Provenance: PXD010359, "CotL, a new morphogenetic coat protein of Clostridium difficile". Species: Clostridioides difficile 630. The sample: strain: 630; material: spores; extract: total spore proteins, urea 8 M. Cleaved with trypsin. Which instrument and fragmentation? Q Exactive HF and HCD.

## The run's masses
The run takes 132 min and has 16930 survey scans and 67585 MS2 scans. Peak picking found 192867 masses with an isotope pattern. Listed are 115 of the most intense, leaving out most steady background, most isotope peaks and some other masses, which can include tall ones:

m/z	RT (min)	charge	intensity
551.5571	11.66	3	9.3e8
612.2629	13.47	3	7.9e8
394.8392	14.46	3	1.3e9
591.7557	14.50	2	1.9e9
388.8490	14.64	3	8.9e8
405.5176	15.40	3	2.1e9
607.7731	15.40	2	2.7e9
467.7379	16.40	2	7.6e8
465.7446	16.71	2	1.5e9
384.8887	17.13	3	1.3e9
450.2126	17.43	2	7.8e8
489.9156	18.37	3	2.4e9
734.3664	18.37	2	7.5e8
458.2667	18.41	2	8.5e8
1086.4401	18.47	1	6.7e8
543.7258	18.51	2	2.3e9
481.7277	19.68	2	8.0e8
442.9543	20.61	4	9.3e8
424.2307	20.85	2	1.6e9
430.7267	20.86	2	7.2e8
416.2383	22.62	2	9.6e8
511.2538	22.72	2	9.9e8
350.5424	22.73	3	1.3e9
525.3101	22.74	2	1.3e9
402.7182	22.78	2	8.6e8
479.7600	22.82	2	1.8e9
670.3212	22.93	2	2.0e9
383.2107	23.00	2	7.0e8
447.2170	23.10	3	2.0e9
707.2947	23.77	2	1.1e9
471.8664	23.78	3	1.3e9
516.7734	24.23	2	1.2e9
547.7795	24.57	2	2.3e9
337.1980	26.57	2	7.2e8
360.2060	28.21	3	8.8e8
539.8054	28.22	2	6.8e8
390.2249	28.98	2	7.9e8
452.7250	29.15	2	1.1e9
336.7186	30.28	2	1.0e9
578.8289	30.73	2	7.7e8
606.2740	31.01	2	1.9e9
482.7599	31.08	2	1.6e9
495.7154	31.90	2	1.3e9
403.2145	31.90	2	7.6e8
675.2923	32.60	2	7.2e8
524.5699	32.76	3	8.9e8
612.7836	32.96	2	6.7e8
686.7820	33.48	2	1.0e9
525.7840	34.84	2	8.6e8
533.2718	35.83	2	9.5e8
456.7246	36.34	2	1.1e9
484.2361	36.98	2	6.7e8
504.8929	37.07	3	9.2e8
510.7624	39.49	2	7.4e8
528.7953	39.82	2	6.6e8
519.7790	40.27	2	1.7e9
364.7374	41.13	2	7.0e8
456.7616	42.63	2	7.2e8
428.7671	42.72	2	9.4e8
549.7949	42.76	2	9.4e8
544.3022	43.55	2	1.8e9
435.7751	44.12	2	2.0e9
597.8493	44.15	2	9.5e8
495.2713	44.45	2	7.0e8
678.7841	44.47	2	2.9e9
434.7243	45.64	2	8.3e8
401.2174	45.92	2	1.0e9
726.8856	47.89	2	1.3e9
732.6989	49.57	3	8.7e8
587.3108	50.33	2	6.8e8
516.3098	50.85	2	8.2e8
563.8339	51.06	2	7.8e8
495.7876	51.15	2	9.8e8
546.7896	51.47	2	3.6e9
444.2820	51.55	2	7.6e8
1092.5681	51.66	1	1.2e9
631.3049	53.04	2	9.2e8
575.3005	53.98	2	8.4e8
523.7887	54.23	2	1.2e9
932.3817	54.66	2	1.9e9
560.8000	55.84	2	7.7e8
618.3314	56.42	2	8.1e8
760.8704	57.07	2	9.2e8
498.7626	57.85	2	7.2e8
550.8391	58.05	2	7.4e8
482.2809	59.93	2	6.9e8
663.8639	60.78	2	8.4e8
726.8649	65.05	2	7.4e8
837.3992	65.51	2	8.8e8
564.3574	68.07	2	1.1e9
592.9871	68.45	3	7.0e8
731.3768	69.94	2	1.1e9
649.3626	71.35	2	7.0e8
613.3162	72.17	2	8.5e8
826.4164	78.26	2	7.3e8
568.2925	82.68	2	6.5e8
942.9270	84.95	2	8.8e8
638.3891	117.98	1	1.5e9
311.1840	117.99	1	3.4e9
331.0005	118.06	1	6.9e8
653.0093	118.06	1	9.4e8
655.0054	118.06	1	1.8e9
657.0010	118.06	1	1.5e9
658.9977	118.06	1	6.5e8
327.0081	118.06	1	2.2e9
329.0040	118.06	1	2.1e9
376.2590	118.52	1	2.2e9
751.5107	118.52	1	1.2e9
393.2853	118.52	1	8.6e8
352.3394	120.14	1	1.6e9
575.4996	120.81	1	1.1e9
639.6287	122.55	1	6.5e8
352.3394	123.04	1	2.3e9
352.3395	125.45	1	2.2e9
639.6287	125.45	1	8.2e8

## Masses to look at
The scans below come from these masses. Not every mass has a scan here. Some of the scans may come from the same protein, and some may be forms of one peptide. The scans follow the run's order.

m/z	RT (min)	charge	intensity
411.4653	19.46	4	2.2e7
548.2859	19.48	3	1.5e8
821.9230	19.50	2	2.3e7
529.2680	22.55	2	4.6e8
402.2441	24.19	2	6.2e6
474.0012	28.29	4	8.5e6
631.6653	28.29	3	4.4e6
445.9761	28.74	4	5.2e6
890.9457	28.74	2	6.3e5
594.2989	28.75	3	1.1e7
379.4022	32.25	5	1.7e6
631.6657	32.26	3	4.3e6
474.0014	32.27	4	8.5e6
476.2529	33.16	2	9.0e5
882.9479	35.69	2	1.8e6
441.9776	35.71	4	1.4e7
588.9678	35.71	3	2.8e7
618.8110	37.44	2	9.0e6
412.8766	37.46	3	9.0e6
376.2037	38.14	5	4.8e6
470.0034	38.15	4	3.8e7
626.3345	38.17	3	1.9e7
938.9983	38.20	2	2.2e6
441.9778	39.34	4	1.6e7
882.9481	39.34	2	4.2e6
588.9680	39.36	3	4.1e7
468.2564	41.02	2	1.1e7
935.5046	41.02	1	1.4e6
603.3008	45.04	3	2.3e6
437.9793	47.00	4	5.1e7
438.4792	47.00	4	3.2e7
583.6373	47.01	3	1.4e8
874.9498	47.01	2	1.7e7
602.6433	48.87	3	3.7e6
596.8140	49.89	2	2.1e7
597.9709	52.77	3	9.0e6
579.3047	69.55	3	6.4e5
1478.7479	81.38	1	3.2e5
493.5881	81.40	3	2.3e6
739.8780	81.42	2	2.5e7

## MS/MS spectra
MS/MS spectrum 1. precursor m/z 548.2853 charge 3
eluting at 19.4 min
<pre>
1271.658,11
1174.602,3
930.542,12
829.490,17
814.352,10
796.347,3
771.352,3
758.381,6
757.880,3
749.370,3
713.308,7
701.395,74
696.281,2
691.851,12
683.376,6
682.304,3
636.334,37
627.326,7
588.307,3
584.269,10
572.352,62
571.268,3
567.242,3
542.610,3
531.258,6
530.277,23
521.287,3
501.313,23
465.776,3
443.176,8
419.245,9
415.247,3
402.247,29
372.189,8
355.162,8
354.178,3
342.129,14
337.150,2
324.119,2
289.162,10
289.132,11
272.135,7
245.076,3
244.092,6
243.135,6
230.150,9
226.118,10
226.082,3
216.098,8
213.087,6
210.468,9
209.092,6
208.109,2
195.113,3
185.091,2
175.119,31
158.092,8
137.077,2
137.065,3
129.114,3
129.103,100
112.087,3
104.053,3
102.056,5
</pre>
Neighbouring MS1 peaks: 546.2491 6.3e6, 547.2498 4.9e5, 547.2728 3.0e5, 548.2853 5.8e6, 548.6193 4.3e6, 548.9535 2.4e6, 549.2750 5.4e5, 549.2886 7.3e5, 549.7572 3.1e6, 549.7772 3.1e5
Best match: KNEPDETKEAVINR
Confidence: 99%
Also possible: -
Annotation: imm(E) (102.056), imm(R-NH3) (112.087), imm(R) (129.114), y1-NH3 (158.092), y1 (175.119), internal PD-CO (185.091), internal PD (213.087), internal NE-CO (216.098), internal NE-H2O (226.082), b2-NH3 (226.118), internal TK (230.150), internal NE (244.092), internal DE (245.076), y2-NH3 (272.135), y2 (289.162), internal EPD-H2O (324.119), internal EPD (342.129), b3-H2O (354.178), b3-NH3 (355.162), b3 (372.189), y3 (402.247), y7++ (415.247), internal PDET (443.176), y8++ (465.776), y4 (501.313), y9-H2O++ (521.287), prec-NH3+++ (542.610), b5-NH3 (567.242), y5 (572.352), b5 (584.269), y11-H2O++ (627.326), y11++ (636.334), y6-H2O (683.376), y12-H2O++ (691.851), b6-NH3 (696.281), y6 (701.395), b6 (713.308), y13-NH3++ (749.370), y13++ (757.880), b7-H2O (796.347), b7 (814.352), y7 (829.490), y8 (930.542), y10 (1174.602), y11 (1271.658)

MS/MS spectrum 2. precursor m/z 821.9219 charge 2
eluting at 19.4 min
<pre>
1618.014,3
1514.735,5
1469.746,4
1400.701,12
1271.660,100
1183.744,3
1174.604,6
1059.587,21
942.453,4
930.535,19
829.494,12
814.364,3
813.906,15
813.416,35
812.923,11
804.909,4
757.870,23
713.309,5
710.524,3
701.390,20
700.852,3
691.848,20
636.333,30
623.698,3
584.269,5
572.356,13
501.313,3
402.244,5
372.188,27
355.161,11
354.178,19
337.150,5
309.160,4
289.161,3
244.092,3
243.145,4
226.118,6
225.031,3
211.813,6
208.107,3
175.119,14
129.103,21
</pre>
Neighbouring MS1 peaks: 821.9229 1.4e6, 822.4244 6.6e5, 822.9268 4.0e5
Same neutral mass as scan 1, at another charge and at about the same time. Recurring here: that scan's y5, y6, y7, y8, y10, y11, y11++ and y13++.
Best match: KNEPDETKEAVINR
Confidence: 99%
Also possible: -
Annotation: y1 (175.119), b2-NH3 (226.118), b2 (243.145), internal NE (244.092), y2 (289.161), b3-H2O (354.178), b3-NH3 (355.161), b3 (372.188), y3 (402.244), y4 (501.313), y5 (572.356), b5 (584.269), y11++ (636.333), y12-H2O++ (691.848), y12++ (700.852), y6 (701.390), b6 (713.309), y13++ (757.870), prec-H2O++ (812.923), prec-NH3++ (813.416), b7 (814.364), y7 (829.494), y8 (930.535), b8 (942.453), y9 (1059.587), y10 (1174.604), y11 (1271.660), y12 (1400.701), y13 (1514.735)

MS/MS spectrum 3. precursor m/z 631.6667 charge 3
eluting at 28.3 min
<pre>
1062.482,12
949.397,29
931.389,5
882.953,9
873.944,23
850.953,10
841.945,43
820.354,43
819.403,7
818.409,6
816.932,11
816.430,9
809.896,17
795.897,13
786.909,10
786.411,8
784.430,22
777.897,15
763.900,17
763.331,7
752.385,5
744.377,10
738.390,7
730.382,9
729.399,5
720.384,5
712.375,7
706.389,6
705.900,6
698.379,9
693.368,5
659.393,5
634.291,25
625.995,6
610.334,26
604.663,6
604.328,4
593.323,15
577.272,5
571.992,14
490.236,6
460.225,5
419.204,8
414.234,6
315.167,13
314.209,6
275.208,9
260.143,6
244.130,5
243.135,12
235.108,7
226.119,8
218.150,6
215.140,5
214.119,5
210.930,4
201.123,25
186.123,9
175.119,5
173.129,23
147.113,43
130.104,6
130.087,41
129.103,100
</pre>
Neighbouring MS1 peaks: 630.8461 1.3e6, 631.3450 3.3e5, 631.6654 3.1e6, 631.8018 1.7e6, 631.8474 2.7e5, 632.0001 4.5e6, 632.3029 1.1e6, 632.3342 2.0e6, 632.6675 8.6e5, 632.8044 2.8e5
Best match: DFRPQM(+15.99)STVRPGVMKK
Confidence: 90%
Also possible: -
Annotation: y1-H2O (129.103), y1-NH3 (130.087), y1-H2O isotope (130.104), y1 (147.113), a2 (235.108), y2 (275.208), b3 (419.204), y15+++ (593.323), prec-CH4SO+++ (610.334), prec-NH3+++ (625.995), y6 (659.393), b13++ (744.377), b14++ (809.896), b15++ (873.944)

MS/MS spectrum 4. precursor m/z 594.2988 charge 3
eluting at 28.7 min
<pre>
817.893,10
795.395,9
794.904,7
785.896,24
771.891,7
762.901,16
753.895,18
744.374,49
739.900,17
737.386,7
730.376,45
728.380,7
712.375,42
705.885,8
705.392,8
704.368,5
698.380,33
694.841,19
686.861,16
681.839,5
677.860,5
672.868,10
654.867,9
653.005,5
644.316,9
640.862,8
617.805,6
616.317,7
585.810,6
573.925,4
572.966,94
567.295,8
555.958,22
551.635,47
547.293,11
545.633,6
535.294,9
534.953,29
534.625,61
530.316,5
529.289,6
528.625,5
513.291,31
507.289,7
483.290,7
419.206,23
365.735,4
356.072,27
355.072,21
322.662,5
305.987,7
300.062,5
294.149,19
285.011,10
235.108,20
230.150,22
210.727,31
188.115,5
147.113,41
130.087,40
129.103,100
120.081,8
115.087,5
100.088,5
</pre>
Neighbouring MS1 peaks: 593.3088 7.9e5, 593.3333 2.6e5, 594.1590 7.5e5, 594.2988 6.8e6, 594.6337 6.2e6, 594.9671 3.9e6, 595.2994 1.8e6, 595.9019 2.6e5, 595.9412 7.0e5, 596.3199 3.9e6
Against scan 3, this peptide measures about 112.10 Da lighter. Recurring here: that scan's b3, b13++ and y1. Shifted by that mass, divided by the ion's charge: that scan's b15++ to 817.893 (b14++ here), y6 to 547.293 (y5 here), y15+++ to 555.958 (y14+++ here).
Best match: DFRPQM(+15.99)STVRPGVM(+15.99)K
Confidence: 90%
Also possible: -
Annotation: imm(F) (120.081), y1-H2O (129.103), y1-NH3 (130.087), y1 (147.113), y2-CH4SO (230.150), a2 (235.108), y2 (294.149), b5++ (322.662), b3 (419.206), y5-CH4SO (483.290), internal FRPQ (529.289), y5 (547.293), y14+++ (555.958), prec-CH4SO+++ (572.966), a5 (616.317), b10++ (617.805), b5 (644.316), b12++ (694.841), b13++ (744.374), b14++ (817.893)

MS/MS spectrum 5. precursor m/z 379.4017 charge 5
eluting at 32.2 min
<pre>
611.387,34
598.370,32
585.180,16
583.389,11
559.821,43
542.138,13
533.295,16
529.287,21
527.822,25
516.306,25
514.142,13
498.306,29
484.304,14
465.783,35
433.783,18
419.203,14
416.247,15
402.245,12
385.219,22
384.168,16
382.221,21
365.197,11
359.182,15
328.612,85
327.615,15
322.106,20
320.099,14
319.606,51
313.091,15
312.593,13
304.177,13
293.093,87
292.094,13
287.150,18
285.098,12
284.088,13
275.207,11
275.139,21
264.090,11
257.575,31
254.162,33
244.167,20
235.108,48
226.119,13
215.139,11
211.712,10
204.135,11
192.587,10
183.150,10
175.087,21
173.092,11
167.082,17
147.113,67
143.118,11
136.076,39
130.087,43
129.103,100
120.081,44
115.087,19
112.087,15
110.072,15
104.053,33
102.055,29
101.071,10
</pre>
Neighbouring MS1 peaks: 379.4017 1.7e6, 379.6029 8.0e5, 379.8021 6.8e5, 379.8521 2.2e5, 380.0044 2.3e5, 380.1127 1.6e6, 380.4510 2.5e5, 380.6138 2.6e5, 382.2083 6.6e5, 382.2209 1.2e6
The same neutral mass as scan 3, at another charge, but 4 min later. A modification may sit on another residue here, which would move the fragments between the two sites. Shared peaks include scan 3's b3, y1 and y2.
Best match: DFRPQMSTVRPGVM(+15.99)KK
Confidence: 90%
Also possible: -
Annotation: imm(Q) (101.071), imm(M) (104.053), imm(R-NH3) (112.087), imm(F) (120.081), y1-H2O (129.103), y1-NH3 (130.087), y1 (147.113), a2 (235.108), y2 (275.207), internal RPQ (382.221), y7++ (416.247), b3 (419.203), y8-CH4SO++ (433.783), y8++ (465.783), y9-CH4SO++ (484.304), y9++ (516.306), y10-CH4SO++ (527.822), internal FRPQ (529.287), y10++ (559.821), y6-CH4SO (611.387)

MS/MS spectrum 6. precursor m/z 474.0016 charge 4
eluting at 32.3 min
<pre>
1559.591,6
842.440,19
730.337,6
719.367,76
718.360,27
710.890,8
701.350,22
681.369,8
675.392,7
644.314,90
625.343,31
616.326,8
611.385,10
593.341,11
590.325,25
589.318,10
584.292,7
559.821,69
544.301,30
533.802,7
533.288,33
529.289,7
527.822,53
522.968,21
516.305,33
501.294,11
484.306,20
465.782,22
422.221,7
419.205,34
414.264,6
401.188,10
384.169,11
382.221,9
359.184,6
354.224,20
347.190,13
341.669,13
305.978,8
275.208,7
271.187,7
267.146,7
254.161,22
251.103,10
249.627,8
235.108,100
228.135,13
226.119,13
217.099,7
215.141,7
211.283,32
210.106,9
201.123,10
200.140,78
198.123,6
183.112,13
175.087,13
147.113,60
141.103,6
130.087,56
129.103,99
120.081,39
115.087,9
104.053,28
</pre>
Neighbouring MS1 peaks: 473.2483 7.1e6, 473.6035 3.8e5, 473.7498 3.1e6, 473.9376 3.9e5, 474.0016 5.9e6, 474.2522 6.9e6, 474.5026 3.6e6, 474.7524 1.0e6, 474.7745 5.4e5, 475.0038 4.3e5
The same neutral mass as scan 3, at another charge, but 4 min later. A modification may sit on another residue here, which would move the fragments between the two sites. Shared peaks include scan 3's b3, y1 and y2.
Best match: DFRPQMSTVRPGVM(+15.99)KK
Confidence: 98%
Also possible: -
Annotation: imm(M) (104.053), imm(F) (120.081), y1-H2O (129.103), y1-NH3 (130.087), y1 (147.113), internal TV-H2O (183.112), internal PQ-CO (198.123), internal TV (201.123), b3++ (210.106), internal PQ (226.119), a2 (235.108), b4-H2O++ (249.627), internal RP (254.161), y2 (275.208), internal RPQ (382.221), internal PGVM(+15.99) (401.188), b3 (419.205), y8++ (465.782), y9-CH4SO++ (484.306), y9++ (516.305), y10-CH4SO++ (527.822), internal FRPQ (529.289), y14+++ (544.301), y10++ (559.821), y11-CH4SO++ (593.341), y6-CH4SO (611.385), y11++ (625.343), b5 (644.314), y6 (675.392)

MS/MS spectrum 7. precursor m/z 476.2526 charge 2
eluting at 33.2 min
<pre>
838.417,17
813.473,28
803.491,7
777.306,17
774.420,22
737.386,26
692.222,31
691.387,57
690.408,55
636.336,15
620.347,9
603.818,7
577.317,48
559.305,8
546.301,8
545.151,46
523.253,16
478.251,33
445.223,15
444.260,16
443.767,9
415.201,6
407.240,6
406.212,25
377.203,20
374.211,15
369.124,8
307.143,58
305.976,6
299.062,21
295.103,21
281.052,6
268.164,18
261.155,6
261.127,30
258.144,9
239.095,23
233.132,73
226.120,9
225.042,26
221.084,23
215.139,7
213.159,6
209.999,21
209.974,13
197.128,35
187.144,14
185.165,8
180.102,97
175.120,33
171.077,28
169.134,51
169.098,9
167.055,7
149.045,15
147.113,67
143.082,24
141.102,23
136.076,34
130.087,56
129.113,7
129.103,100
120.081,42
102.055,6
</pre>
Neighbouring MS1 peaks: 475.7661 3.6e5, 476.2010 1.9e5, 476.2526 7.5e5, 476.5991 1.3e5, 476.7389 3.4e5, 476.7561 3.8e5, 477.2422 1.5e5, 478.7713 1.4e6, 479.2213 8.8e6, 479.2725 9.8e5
Best match: IM(+15.99)ATIVC(+57.02)K
Confidence: 99%
Also possible: -
Annotation: y1-H2O (129.103), y1-NH3 (130.087), y1 (147.113), b2-CH4SO (197.128), a2 (233.132), b2 (261.127), b3-CH4SO (268.164), y2 (307.143), y3 (406.212), b4-H2O (415.201), b5 (546.301), y5 (620.347), y6 (691.387), y7-CH4SO (774.420), y7 (838.417)

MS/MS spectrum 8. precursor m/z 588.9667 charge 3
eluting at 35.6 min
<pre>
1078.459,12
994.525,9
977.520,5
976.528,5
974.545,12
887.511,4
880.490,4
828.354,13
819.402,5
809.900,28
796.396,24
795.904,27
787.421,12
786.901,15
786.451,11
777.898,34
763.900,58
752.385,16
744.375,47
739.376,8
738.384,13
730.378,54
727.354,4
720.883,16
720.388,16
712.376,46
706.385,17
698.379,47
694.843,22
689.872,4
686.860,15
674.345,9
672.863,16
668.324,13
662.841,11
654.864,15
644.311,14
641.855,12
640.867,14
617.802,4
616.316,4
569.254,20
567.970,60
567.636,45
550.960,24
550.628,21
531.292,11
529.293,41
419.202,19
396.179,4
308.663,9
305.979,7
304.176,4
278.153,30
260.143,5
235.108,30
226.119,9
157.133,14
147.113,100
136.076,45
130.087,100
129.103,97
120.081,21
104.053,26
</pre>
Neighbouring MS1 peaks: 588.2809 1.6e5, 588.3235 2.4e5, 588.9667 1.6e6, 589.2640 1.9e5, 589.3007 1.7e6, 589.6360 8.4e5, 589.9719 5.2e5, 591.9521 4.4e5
Relative to scan 4, the neutral mass is about 16.00 Da lighter. Shared peaks include scan 4's b3, b5, b10++, b12++, b13++ and y1. Moved by the same mass, divided by the ion's charge: that scan's b14++ to 809.900, y2 to 278.153, y5 to 531.292, y14+++ to 550.628.
Best match: DFRPQM(+15.99)STVRPGVMK
Confidence: 99%
Also possible: -
Annotation: imm(M) (104.053), imm(F) (120.081), y1-H2O (129.103), y1-NH3 (130.087), y1 (147.113), a2 (235.108), y2-H2O (260.143), y2 (278.153), b6++ (396.179), b3 (419.202), y5 (531.292), y14+++ (550.628), y14+++ isotope (550.960), prec-CH4SO+++ (567.636), prec-CH4SO+++ isotope (567.970), y11-H2O++ (616.316), b10++ (617.802), b5 (644.311), b12++ (694.843), b6-CH4SO (727.354), b13++ (744.375), y7 (786.451), b14++ (809.900), y8 (887.511), y9 (974.545)

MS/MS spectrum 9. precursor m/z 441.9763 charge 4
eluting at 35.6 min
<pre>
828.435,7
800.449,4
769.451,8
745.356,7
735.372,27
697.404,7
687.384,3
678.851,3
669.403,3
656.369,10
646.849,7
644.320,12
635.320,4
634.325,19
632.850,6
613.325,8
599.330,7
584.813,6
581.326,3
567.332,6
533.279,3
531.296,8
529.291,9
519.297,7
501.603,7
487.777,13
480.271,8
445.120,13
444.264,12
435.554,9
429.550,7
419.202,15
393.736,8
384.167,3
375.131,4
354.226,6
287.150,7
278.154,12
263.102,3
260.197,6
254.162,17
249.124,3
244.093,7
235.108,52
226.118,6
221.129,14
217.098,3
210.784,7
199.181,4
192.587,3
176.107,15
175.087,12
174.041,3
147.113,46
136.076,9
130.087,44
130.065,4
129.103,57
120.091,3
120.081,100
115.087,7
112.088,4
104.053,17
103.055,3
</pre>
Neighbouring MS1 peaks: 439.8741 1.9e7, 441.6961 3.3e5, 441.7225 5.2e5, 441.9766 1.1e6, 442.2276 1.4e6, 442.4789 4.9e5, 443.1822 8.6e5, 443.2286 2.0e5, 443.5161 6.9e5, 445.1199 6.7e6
Same neutral mass as scan 8, in a different charge state and at about the same time. The peaks in common include that scan's b3, b5, y1, y2 and y5.
Best match: DFRPQM(+15.99)STVRPGVMK
Confidence: 99%
Also possible: -
Annotation: imm(M) (104.053), imm(R-NH3) (112.088), imm(F) (120.081), y1-H2O (129.103), y1-NH3 (130.087), y1 (147.113), internal PQ (226.118), a2 (235.108), internal RP (254.162), b2 (263.102), y2 (278.154), y7++ (393.736), b3 (419.202), y8++ (444.264), y9++ (487.777), y13+++ (501.603), internal FRPQ (529.291), y5 (531.296), b5 (644.320), b13-H2O++ (735.372), y7-NH3 (769.451)

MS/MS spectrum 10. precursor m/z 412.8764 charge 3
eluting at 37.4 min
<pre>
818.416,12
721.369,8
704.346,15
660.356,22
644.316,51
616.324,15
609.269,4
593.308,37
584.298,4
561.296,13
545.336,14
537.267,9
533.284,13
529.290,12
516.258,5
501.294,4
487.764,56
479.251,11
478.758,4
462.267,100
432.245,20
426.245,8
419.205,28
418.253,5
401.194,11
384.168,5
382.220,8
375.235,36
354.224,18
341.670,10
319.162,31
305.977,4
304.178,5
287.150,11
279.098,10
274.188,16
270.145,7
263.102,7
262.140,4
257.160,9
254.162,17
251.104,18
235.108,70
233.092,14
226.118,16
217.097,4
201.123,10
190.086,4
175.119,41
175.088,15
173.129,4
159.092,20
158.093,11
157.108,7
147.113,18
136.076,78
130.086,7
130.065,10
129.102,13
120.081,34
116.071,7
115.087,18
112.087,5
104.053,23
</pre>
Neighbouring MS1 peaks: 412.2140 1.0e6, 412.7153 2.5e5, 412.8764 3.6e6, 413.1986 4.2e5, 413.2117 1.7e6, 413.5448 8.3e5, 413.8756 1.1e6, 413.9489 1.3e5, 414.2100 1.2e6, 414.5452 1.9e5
Relative to scan 9, the neutral mass is about 528.27 Da lighter. Shared peaks include scan 9's b2, b3 and b5.
Best match: DFRPQMSTVR
Confidence: 99%
Also possible: -
Annotation: imm(M) (104.053), imm(R-NH3) (112.087), imm(F) (120.081), y1-H2O (157.108), y1-NH3 (158.093), internal TV-CO (173.129), y1 (175.119), internal TV (201.123), internal PQ (226.118), a2 (235.108), internal RP (254.162), y2-NH3 (257.160), b2 (263.102), y2 (274.188), internal FR (304.178), y3 (375.235), internal RPQ (382.220), b3-H2O (401.194), b3 (419.205), y4 (462.267), y8-H2O++ (478.758), y8-NH3++ (479.251), y8++ (487.764), b4 (516.258), internal FRPQ (529.290), y9++ (561.296), y5 (593.308), a5 (616.324), b5 (644.316), y6-NH3 (704.346), y6 (721.369), y7 (818.416)

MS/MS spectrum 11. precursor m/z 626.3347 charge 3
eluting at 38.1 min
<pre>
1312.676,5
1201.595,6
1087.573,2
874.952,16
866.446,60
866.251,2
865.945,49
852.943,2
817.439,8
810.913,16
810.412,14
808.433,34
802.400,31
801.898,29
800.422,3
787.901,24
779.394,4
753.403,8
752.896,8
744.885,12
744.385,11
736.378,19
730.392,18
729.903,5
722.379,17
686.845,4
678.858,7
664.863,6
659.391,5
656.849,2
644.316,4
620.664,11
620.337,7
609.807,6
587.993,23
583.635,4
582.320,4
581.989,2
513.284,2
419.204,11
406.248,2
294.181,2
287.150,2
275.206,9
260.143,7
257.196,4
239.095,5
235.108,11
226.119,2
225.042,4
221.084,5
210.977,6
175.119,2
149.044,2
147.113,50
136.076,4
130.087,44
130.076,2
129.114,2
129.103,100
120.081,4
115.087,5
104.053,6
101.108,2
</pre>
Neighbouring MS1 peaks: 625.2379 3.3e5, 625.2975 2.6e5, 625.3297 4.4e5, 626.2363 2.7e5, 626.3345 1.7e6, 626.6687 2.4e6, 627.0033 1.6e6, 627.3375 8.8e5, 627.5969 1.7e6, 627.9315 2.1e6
Relative to scan 5, the neutral mass is about 15.99 Da lighter. Shared peaks include that scan's b3, y1 and y2.
Best match: DFRPQMSTVRPGVMKK
Confidence: 90%
Also possible: -
Annotation: imm(K) (101.108), imm(M) (104.053), imm(F) (120.081), y1-H2O (129.103), imm(R) (129.114), y1-NH3 (130.087), y1 (147.113), a2 (235.108), y2-H2O (257.196), y2 (275.206), y3 (406.248), b3 (419.204), internal PGVMK (513.284), y15+++ (587.993), b10++ (609.807), prec-H2O+++ (620.337), prec-NH3+++ (620.664), b5 (644.316), y6 (659.391), b12++ (686.845), y13++ (729.903), b13++ (736.378), b14++ (801.898), b14++ isotope (802.400), b15++ (865.945), b15++ isotope (866.446)

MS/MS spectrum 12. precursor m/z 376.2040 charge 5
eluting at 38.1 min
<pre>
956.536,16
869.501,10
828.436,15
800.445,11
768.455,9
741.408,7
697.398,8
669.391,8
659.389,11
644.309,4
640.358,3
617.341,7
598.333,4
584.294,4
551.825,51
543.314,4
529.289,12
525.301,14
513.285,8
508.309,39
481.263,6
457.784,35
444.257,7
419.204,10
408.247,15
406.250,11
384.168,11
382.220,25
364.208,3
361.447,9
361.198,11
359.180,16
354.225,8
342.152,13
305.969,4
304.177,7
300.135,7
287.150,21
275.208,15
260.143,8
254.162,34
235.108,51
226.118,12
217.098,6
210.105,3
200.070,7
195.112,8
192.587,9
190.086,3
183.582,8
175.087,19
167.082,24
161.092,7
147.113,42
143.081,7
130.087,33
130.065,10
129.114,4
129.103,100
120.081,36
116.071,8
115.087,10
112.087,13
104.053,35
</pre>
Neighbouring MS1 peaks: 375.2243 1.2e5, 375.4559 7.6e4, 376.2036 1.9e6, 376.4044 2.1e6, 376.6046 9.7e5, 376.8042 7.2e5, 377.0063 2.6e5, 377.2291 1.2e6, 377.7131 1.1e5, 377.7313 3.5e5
The same neutral mass as scan 11, at another charge and at about the same time. Shared peaks include that scan's b3, b5, y1, y2, y3 and y6.
Best match: DFRPQMSTVRPGVMKK
Confidence: 99%
Also possible: -
Annotation: imm(M) (104.053), imm(R-NH3) (112.087), imm(F) (120.081), y1-H2O (129.103), imm(R) (129.114), y1-NH3 (130.087), y1 (147.113), y3-NH3++ (195.112), b3++ (210.105), internal PQ (226.118), a2 (235.108), internal RP (254.162), internal MK (260.143), y2 (275.208), internal FR (304.177), internal RPQ (382.220), y3 (406.250), y7++ (408.247), b3 (419.204), internal STVR (444.257), y8++ (457.784), y9++ (508.309), internal PGVMK (513.285), internal FRPQ (529.289), y10-NH3++ (543.314), y10++ (551.825), y11++ (617.341), b5 (644.309), y6 (659.389)

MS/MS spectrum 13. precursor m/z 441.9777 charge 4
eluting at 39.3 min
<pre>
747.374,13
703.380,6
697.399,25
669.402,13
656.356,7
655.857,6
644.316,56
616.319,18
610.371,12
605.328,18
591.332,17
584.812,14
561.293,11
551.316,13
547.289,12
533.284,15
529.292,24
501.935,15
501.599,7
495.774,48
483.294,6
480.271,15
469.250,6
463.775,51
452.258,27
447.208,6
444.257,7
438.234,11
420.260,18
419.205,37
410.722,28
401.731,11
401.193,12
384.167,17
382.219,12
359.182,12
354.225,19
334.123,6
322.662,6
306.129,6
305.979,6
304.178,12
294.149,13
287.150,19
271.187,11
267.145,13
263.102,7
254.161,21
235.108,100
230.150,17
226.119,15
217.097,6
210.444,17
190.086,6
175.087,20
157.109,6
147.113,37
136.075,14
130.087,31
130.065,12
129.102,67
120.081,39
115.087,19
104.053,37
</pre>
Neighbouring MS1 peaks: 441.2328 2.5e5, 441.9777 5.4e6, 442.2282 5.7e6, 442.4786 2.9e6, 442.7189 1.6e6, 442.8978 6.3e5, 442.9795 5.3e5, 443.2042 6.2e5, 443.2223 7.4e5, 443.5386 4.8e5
The same neutral mass as scan 8, at another charge, but 4 min later. A modification may sit on another residue here, which would move the fragments between the two sites. The peaks in common include that scan's b3, b5 and y1.
Best match: DFRPQMSTVRPGVM(+15.99)K
Confidence: 99%
Also possible: -
Annotation: imm(M) (104.053), imm(F) (120.081), y1-H2O (129.102), y1-NH3 (130.087), y1 (147.113), internal PQ (226.119), y2-CH4SO (230.150), a2 (235.108), internal RP (254.161), b2 (263.102), y2 (294.149), internal FR (304.178), b5++ (322.662), internal RPQ (382.219), b3-H2O (401.193), y7++ (401.731), b3 (419.205), y8-CH4SO++ (420.260), internal STVR (444.257), y8++ (452.258), y9-CH4SO++ (463.775), y5-CH4SO (483.294), y9++ (495.774), y13+++ (501.599), y10-CH4SO++ (529.292), y5 (547.289), y10++ (561.293), y11-H2O++ (616.319), b5 (644.316)

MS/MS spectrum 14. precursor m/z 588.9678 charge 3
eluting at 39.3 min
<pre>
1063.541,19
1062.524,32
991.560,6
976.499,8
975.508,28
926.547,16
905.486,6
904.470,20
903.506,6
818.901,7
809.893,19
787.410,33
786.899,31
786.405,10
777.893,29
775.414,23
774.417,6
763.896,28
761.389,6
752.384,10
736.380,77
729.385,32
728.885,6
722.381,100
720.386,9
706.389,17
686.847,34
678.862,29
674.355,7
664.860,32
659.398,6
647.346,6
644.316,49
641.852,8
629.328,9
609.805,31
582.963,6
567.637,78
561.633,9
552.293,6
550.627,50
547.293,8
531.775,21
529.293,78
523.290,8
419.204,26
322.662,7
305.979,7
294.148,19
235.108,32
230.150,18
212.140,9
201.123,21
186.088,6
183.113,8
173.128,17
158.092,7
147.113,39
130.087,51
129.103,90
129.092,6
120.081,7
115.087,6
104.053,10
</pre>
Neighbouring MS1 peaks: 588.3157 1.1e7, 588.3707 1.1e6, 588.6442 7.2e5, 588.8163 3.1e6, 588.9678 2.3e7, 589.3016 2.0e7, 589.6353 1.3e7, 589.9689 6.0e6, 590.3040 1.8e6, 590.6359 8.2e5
The same neutral mass as scan 13, at another charge and at about the same time. Shared peaks include that scan's b3, b5, b5++, y1, y2 and y5.
Best match: DFRPQMSTVRPGVM(+15.99)K
Confidence: 99%
Also possible: -
Annotation: imm(M) (104.053), imm(F) (120.081), y1-H2O (129.103), y1-NH3 (130.087), y1 (147.113), y2-CH4SO (230.150), a2 (235.108), y2 (294.148), b5++ (322.662), b3 (419.204), internal FRPQ (529.293), y5 (547.293), y14+++ (550.627), y10-H2O++ (552.293), prec-CH4SO+++ (567.637), prec-H2O+++ (582.963), b10++ (609.805), b5 (644.316), b12++ (686.847), b13++ (736.380), b14++ (809.893), y8 (903.506), y9-CH4SO (926.547)

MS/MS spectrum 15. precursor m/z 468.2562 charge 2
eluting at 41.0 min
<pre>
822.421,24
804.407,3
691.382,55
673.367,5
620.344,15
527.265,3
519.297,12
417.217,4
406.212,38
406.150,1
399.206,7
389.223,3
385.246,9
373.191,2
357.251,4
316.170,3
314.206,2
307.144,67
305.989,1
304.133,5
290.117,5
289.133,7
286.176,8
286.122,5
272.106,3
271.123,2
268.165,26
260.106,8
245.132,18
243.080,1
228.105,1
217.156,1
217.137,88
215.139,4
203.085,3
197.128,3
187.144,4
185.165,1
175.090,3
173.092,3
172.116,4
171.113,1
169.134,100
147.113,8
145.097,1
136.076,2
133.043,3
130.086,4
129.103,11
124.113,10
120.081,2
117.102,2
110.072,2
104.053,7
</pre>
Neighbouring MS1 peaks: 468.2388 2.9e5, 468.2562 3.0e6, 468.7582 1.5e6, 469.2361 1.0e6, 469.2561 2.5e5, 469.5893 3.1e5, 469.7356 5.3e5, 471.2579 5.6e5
Against scan 7, the neutral mass is about 15.99 Da lighter. Shared peaks include scan 7's y1, y2, y3, y5 and y6. Shifted by that mass: scan 7's b2 to 245.132, y7 to 822.421.
Best match: IMATIVC(+57.02)K
Confidence: 99%
Also possible: -
Annotation: imm(M) (104.053), y1-H2O (129.103), y1-NH3 (130.086), imm(C(cam)) (133.043), internal AT-CO (145.097), y1 (147.113), internal AT (173.092), internal MA-CO (175.090), internal TI-CO (187.144), internal TI-H2O (197.128), internal MA (203.085), internal TI (215.139), a2 (217.137), b2 (245.132), internal VC(+57.02) (260.106), internal ATI-H2O (268.165), internal MAT-H2O (286.122), internal ATI (286.176), y2-H2O (289.133), y2-NH3 (290.117), internal MAT (304.133), y2 (307.144), internal TIV (314.206), b3 (316.170), internal IVC(+57.02) (373.191), internal ATIV (385.246), a4 (389.223), b4-H2O (399.206), y3 (406.212), b4 (417.217), y4 (519.297), y5 (620.344), y6-H2O (673.367), y6 (691.382), y7-H2O (804.407), y7 (822.421)

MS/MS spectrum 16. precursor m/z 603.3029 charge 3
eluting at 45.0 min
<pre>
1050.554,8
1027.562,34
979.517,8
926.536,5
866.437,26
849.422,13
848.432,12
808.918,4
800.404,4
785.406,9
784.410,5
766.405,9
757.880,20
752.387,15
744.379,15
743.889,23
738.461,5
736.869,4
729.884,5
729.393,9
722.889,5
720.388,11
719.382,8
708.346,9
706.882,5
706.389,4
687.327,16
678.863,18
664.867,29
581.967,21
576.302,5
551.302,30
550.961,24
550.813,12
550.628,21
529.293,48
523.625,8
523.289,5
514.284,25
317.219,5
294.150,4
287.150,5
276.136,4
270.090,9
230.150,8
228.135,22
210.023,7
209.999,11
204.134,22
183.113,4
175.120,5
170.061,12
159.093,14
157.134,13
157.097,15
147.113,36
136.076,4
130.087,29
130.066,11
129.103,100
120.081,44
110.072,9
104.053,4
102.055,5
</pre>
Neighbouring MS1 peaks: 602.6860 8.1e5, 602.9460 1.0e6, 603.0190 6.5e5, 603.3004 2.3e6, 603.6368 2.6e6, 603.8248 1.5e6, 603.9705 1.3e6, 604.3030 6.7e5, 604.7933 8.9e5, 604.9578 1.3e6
Best match: (+43.01)-DFRPQMSTVRPGVM(+15.99)K
Confidence: 25%
Also possible: another sequence or form - 75%
Annotation: imm(M) (104.053), imm(F) (120.081), y1-H2O (129.103), y1-NH3 (130.087), y1 (147.113), y2-CH4SO (230.150), y2-H2O (276.136), y2 (294.150), y14+++ (550.628), y14+++ isotope (550.961), b5 (687.327), b12++ (708.346), y7-CH4SO (738.461), b13++ (757.880)

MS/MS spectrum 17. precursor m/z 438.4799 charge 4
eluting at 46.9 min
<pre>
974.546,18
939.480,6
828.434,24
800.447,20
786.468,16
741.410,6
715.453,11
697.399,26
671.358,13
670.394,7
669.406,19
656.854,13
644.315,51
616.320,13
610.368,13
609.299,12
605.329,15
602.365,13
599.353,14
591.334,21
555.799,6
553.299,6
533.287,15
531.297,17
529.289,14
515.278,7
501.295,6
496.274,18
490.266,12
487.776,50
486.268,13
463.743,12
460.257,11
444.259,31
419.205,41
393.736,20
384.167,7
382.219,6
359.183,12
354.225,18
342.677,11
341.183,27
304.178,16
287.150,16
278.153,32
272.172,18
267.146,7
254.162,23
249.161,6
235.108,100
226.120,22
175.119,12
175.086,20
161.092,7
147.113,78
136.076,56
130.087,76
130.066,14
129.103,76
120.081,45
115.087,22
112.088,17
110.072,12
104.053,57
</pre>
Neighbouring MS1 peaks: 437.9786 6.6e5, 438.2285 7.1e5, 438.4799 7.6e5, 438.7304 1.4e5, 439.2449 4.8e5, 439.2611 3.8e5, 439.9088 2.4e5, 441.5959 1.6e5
Best match: DFRPQMSTVRPGVMK picked at isotope +2
Confidence: 99%
Also possible: -
Annotation: imm(M) (104.053), imm(R-NH3) (112.088), imm(F) (120.081), y1-H2O (129.103), y1-NH3 (130.087), y1 (147.113), internal PQ (226.120), a2 (235.108), internal RP (254.162), y2 (278.153), internal FR (304.178), internal RPQ (382.219), y7++ (393.736), b3 (419.205), y8++ (444.259), y9++ (487.776), y13+++ (496.274), internal FRPQ (529.289), y5 (531.297), y10++ (553.299), a5 (616.320), b5 (644.315), y12-H2O++ (656.854), y7 (786.468), y9 (974.546)

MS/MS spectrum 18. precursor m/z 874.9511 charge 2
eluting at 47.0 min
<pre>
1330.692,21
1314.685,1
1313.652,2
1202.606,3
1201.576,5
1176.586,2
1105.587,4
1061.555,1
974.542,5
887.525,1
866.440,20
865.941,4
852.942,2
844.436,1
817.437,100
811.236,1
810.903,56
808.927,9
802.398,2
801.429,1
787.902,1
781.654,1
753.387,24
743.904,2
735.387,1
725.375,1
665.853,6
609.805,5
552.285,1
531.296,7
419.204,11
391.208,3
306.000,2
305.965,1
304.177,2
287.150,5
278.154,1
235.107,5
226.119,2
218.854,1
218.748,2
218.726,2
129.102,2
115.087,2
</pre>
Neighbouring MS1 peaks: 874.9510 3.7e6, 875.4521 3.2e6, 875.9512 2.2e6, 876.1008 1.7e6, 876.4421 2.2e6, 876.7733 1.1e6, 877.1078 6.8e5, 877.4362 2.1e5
Compared with scan 9, the neutral mass is about 15.99 Da lighter. Shared peaks include that scan's b3, y2 and y5.
Best match: DFRPQMSTVRPGVMK
Confidence: 99%
Also possible: -
Annotation: y1-H2O (129.102), internal PQ (226.119), a2 (235.107), y2 (278.154), internal FR (304.177), a3 (391.208), b3 (419.204), y5 (531.296), b10++ (609.805), y12++ (665.853), y13-NH3++ (735.387), y13++ (743.904), y14-NH3++ (808.927), y14++ (817.437), prec-H2O++ (865.941), prec-NH3++ (866.440), y9 (974.542), y10 (1105.587), b10-NH3 (1201.576), y12 (1330.692)

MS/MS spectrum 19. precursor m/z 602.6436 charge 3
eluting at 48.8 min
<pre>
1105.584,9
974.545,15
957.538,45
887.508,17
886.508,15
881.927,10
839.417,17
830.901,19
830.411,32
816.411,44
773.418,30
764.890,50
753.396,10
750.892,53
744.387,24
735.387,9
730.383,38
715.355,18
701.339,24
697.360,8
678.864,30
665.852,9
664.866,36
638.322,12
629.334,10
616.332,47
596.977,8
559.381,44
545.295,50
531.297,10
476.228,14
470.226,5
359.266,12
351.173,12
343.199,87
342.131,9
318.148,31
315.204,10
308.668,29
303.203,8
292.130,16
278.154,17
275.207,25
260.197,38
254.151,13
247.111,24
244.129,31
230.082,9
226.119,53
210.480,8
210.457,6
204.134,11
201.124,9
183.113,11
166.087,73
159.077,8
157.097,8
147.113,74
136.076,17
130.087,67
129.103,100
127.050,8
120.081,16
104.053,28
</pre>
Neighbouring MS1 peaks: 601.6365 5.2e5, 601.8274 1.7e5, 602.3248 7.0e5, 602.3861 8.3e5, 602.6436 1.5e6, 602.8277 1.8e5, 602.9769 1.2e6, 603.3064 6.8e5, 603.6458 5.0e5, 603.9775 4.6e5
Against scan 18, the neutral mass is about 57.02 Da heavier. The peaks in common include that scan's y2, y5, y9, y10 and y12++. Shifted by that mass, divided by the ion's charge: scan 18's b3 to 476.228, b10++ to 638.322.
Best match: (+57.02)-DFRPQMSTVRPGVMK
Confidence: 65%
Also possible: another sequence or form - 35%
Annotation: imm(M) (104.053), imm(F) (120.081), y1-H2O (129.103), y1-NH3 (130.087), y1 (147.113), internal PGV (254.151), y2 (278.154), a2 (292.130), b5++ (351.173), b3 (476.228), y5 (531.297), y14+++ (545.295), b10++ (638.322), y12++ (665.852), b5 (701.339), b12++ (715.355), y13-NH3++ (735.387), b13++ (764.890), b14++ (830.411), y8 (887.508), y9 (974.545), y10 (1105.584)

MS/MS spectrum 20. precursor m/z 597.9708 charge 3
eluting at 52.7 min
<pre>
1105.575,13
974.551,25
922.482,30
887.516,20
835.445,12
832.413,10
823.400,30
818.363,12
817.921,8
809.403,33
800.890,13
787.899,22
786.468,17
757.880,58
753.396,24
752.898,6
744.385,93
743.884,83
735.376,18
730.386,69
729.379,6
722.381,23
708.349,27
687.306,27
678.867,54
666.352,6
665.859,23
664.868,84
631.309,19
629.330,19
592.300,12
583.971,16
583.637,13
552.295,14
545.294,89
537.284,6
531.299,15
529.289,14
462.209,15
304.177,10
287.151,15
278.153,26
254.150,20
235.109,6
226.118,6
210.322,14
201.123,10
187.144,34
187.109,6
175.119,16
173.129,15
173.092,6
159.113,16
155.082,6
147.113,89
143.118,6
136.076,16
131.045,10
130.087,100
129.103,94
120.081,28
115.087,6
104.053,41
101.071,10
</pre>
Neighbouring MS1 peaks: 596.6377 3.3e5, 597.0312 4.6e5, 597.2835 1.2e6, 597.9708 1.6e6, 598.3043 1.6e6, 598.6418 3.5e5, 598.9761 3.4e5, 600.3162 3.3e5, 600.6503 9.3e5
Compared with scan 18, this peptide measures about 43.00 Da heavier. The peaks in common include scan 18's y2, y5, y9, y10 and y12++. Moved by the same mass, divided by the ion's charge: that scan's b3 to 462.209, b10++ to 631.309.
Best match: (+43.01)-DFRPQMSTVRPGVMK
Confidence: 80%
Also possible: another sequence or form - 20%
Annotation: imm(Q) (101.071), imm(M) (104.053), imm(F) (120.081), y1-H2O (129.103), y1-NH3 (130.087), a1 (131.045), y1 (147.113), internal PGV (254.150), y2 (278.153), b3 (462.209), internal FRPQ (529.289), y5 (531.299), y14+++ (545.294), prec-NH3+++ (592.300), b10++ (631.309), y12++ (665.859), b12++ (708.349), b13++ (757.880), y7 (786.468), b6 (818.363), b14++ (823.400), y8 (887.516), y9 (974.551), y10 (1105.575)

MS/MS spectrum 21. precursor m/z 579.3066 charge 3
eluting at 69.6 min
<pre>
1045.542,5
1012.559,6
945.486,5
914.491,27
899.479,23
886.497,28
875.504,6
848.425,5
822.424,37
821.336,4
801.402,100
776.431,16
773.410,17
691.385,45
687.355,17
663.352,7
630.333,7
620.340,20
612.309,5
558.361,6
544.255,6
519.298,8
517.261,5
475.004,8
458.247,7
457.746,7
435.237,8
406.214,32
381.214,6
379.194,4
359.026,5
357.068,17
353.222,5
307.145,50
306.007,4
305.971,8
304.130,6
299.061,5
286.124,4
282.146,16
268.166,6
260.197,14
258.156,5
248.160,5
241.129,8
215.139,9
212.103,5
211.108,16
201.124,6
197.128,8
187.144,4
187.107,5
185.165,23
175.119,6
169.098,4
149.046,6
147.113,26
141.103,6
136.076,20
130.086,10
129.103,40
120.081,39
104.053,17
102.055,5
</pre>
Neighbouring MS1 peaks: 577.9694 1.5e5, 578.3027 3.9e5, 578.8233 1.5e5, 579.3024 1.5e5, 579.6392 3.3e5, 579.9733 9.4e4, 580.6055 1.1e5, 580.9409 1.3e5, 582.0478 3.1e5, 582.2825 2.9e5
Against scan 15, the neutral mass is about 800.40 Da heavier. The peaks in common include scan 15's y1, y2, y3, y4, y5, y6 and y7. Shifted by that mass: scan 15's b2 to 1045.542 (b10 here).
Best match: TRPAFGGNIMATIVC(+57.02)K
Confidence: 99%
Also possible: -
Annotation: imm(M) (104.053), imm(F) (120.081), y1-H2O (129.103), y1-NH3 (130.086), internal PA-CO (141.103), y1 (147.113), internal PA (169.098), internal TI-CO (187.144), internal TI-H2O (197.128), internal TI (215.139), b2-NH3 (241.129), b2 (258.156), y2 (307.145), y3 (406.214), b9++ (457.746), b9++ isotope (458.247), y4 (519.298), internal PAFGGN (544.255), y5 (620.340), b6 (630.333), b7 (687.355), y6 (691.385), a8 (773.410), b8 (801.402), y7 (822.424), a9 (886.497), b9 (914.491), b10 (1045.542)

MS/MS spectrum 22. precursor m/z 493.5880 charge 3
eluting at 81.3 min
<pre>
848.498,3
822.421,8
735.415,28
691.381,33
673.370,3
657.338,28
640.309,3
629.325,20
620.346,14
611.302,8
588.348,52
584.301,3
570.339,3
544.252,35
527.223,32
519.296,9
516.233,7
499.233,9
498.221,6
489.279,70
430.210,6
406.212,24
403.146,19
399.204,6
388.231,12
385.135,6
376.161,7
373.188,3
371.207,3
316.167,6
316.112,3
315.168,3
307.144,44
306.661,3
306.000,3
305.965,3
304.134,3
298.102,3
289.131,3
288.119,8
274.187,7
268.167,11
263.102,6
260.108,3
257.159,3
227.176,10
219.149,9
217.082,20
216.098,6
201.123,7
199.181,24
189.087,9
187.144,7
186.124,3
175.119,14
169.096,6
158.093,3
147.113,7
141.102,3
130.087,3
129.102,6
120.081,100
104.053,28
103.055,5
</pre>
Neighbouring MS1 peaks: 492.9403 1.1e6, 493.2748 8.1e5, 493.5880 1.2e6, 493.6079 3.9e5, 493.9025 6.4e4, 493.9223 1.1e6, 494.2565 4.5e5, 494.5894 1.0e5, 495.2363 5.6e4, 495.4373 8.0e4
Relative to scan 21, this peptide measures about 257.16 Da lighter. The peaks in common include scan 21's y1, y2, y3, y4, y5, y6 and y7. Shifted by that mass: that scan's b6 to 373.188 (b4 here), b7 to 430.210 (b5 here), b8 to 544.252 (b6 here), b9 to 657.338 (b7 here).
Best match: PAFGGNIMATIVC(+57.02)K
Confidence: 99%
Also possible: -
Annotation: imm(M) (104.053), imm(F) (120.081), y1-H2O (129.102), y1-NH3 (130.087), a2 (141.102), y1 (147.113), b2 (169.096), internal VC(+57.02) (260.108), y2-H2O (289.131), internal MAT (304.134), y2 (307.144), b3 (316.167), b4 (373.188), internal FGGN (376.161), y3 (406.212), b5 (430.210), y4 (519.296), b6-NH3 (527.223), b6 (544.252), y5 (620.346), b7-NH3 (640.309), b7 (657.338), y6-H2O (673.370), y6 (691.381), y7 (822.421)

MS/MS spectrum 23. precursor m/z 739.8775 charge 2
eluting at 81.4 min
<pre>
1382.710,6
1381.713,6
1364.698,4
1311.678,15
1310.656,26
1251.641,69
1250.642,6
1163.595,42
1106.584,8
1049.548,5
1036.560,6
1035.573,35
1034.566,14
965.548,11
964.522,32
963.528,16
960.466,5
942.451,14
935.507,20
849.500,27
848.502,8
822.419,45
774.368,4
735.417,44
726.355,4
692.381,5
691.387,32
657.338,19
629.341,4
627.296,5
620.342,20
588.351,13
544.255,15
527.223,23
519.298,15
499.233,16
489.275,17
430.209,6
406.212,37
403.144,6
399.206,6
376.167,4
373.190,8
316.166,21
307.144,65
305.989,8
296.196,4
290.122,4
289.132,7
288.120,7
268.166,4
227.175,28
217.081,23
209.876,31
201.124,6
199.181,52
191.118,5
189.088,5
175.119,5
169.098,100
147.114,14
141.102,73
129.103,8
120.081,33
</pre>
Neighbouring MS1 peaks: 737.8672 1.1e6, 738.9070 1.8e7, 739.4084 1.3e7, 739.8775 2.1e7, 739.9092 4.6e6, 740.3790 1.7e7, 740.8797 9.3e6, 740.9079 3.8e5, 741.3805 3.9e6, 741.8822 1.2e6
The same neutral mass as scan 22, in a different charge state and at about the same time. Recurring here: scan 22's b7, y1, y2, y3, y4, y5, y6 and y7.
Best match: PAFGGNIMATIVC(+57.02)K
Confidence: 99%
Also possible: -
Annotation: imm(F) (120.081), y1-H2O (129.103), a2 (141.102), y1 (147.114), b2 (169.098), y2-H2O (289.132), y2-NH3 (290.122), y2 (307.144), b3 (316.166), b4 (373.190), y3 (406.212), b5 (430.209), y4 (519.298), b6-NH3 (527.223), b6 (544.255), y5 (620.342), a7 (629.341), b7 (657.338), y6 (691.387), y7 (822.419), y8 (935.507), b10-H2O (942.451), b10 (960.466), y9 (1049.548), y10 (1106.584), y11 (1163.595), y12 (1310.656), y13 (1381.713), y13 isotope (1382.710)

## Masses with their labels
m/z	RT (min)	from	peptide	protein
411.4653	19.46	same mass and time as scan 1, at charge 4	KNEPDETKEAVINR	etfA3
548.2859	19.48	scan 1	KNEPDETKEAVINR	etfA3
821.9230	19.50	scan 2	KNEPDETKEAVINR	etfA3
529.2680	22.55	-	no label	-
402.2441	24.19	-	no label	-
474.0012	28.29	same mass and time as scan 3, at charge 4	DFRPQM(+15.99)STVRPGVMKK	etfA3
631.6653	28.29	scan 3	DFRPQM(+15.99)STVRPGVMKK	etfA3
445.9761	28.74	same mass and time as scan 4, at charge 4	DFRPQM(+15.99)STVRPGVM(+15.99)K	etfA3
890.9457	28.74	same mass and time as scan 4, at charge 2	DFRPQM(+15.99)STVRPGVM(+15.99)K	etfA3
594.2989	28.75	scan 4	DFRPQM(+15.99)STVRPGVM(+15.99)K	etfA3
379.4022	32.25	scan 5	DFRPQMSTVRPGVM(+15.99)KK	etfA3
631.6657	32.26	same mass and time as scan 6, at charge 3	DFRPQMSTVRPGVM(+15.99)KK	etfA3
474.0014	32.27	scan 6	DFRPQMSTVRPGVM(+15.99)KK	etfA3
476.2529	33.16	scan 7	IM(+15.99)ATIVC(+57.02)K	etfA3
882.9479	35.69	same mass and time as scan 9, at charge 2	DFRPQM(+15.99)STVRPGVMK	etfA3
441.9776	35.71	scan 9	DFRPQM(+15.99)STVRPGVMK	etfA3
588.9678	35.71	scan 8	DFRPQM(+15.99)STVRPGVMK	etfA3
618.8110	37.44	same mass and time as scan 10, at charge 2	DFRPQMSTVR	etfA3
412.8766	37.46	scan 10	DFRPQMSTVR	etfA3
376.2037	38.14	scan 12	DFRPQMSTVRPGVMKK	etfA3
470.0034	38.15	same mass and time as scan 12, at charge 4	DFRPQMSTVRPGVMKK	etfA3
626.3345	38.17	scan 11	DFRPQMSTVRPGVMKK	etfA3
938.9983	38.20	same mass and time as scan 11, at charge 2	DFRPQMSTVRPGVMKK	etfA3
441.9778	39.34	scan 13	DFRPQMSTVRPGVM(+15.99)K	etfA3
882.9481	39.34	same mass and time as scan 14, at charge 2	DFRPQMSTVRPGVM(+15.99)K	etfA3
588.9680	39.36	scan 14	DFRPQMSTVRPGVM(+15.99)K	etfA3
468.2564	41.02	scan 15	IMATIVC(+57.02)K	etfA3
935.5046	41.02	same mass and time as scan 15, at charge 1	IMATIVC(+57.02)K	etfA3
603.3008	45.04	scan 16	(+43.01)-DFRPQMSTVRPGVM(+15.99)K (only a guess)	etfA3, if the peptide is right
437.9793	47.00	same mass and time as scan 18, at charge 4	DFRPQMSTVRPGVMK	etfA3
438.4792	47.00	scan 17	DFRPQMSTVRPGVMK picked at isotope +2	etfA3
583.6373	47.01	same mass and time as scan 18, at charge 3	DFRPQMSTVRPGVMK	etfA3
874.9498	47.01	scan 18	DFRPQMSTVRPGVMK	etfA3
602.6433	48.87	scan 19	(+57.02)-DFRPQMSTVRPGVMK (uncertain)	etfA3, if the peptide is right
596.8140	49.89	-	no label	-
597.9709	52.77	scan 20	(+43.01)-DFRPQMSTVRPGVMK (uncertain)	etfA3, if the peptide is right
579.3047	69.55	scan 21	TRPAFGGNIMATIVC(+57.02)K	etfA3
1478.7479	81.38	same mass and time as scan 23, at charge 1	PAFGGNIMATIVC(+57.02)K	etfA3
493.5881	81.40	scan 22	PAFGGNIMATIVC(+57.02)K	etfA3
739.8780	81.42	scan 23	PAFGGNIMATIVC(+57.02)K	etfA3

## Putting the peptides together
- Scans 1, 2, 3, 4, 5, 6, 7, 8, 9, 10, 11, 12, 13, 14, 15, 17, 18, 21, 22 and 23: 7 peptides of Electron transfer flavoprotein subunit alpha (etfA3, Q18AQ5). These scans cover residues 135-179 of its 336 residues. Scans 16, 19 and 20 may belong here too.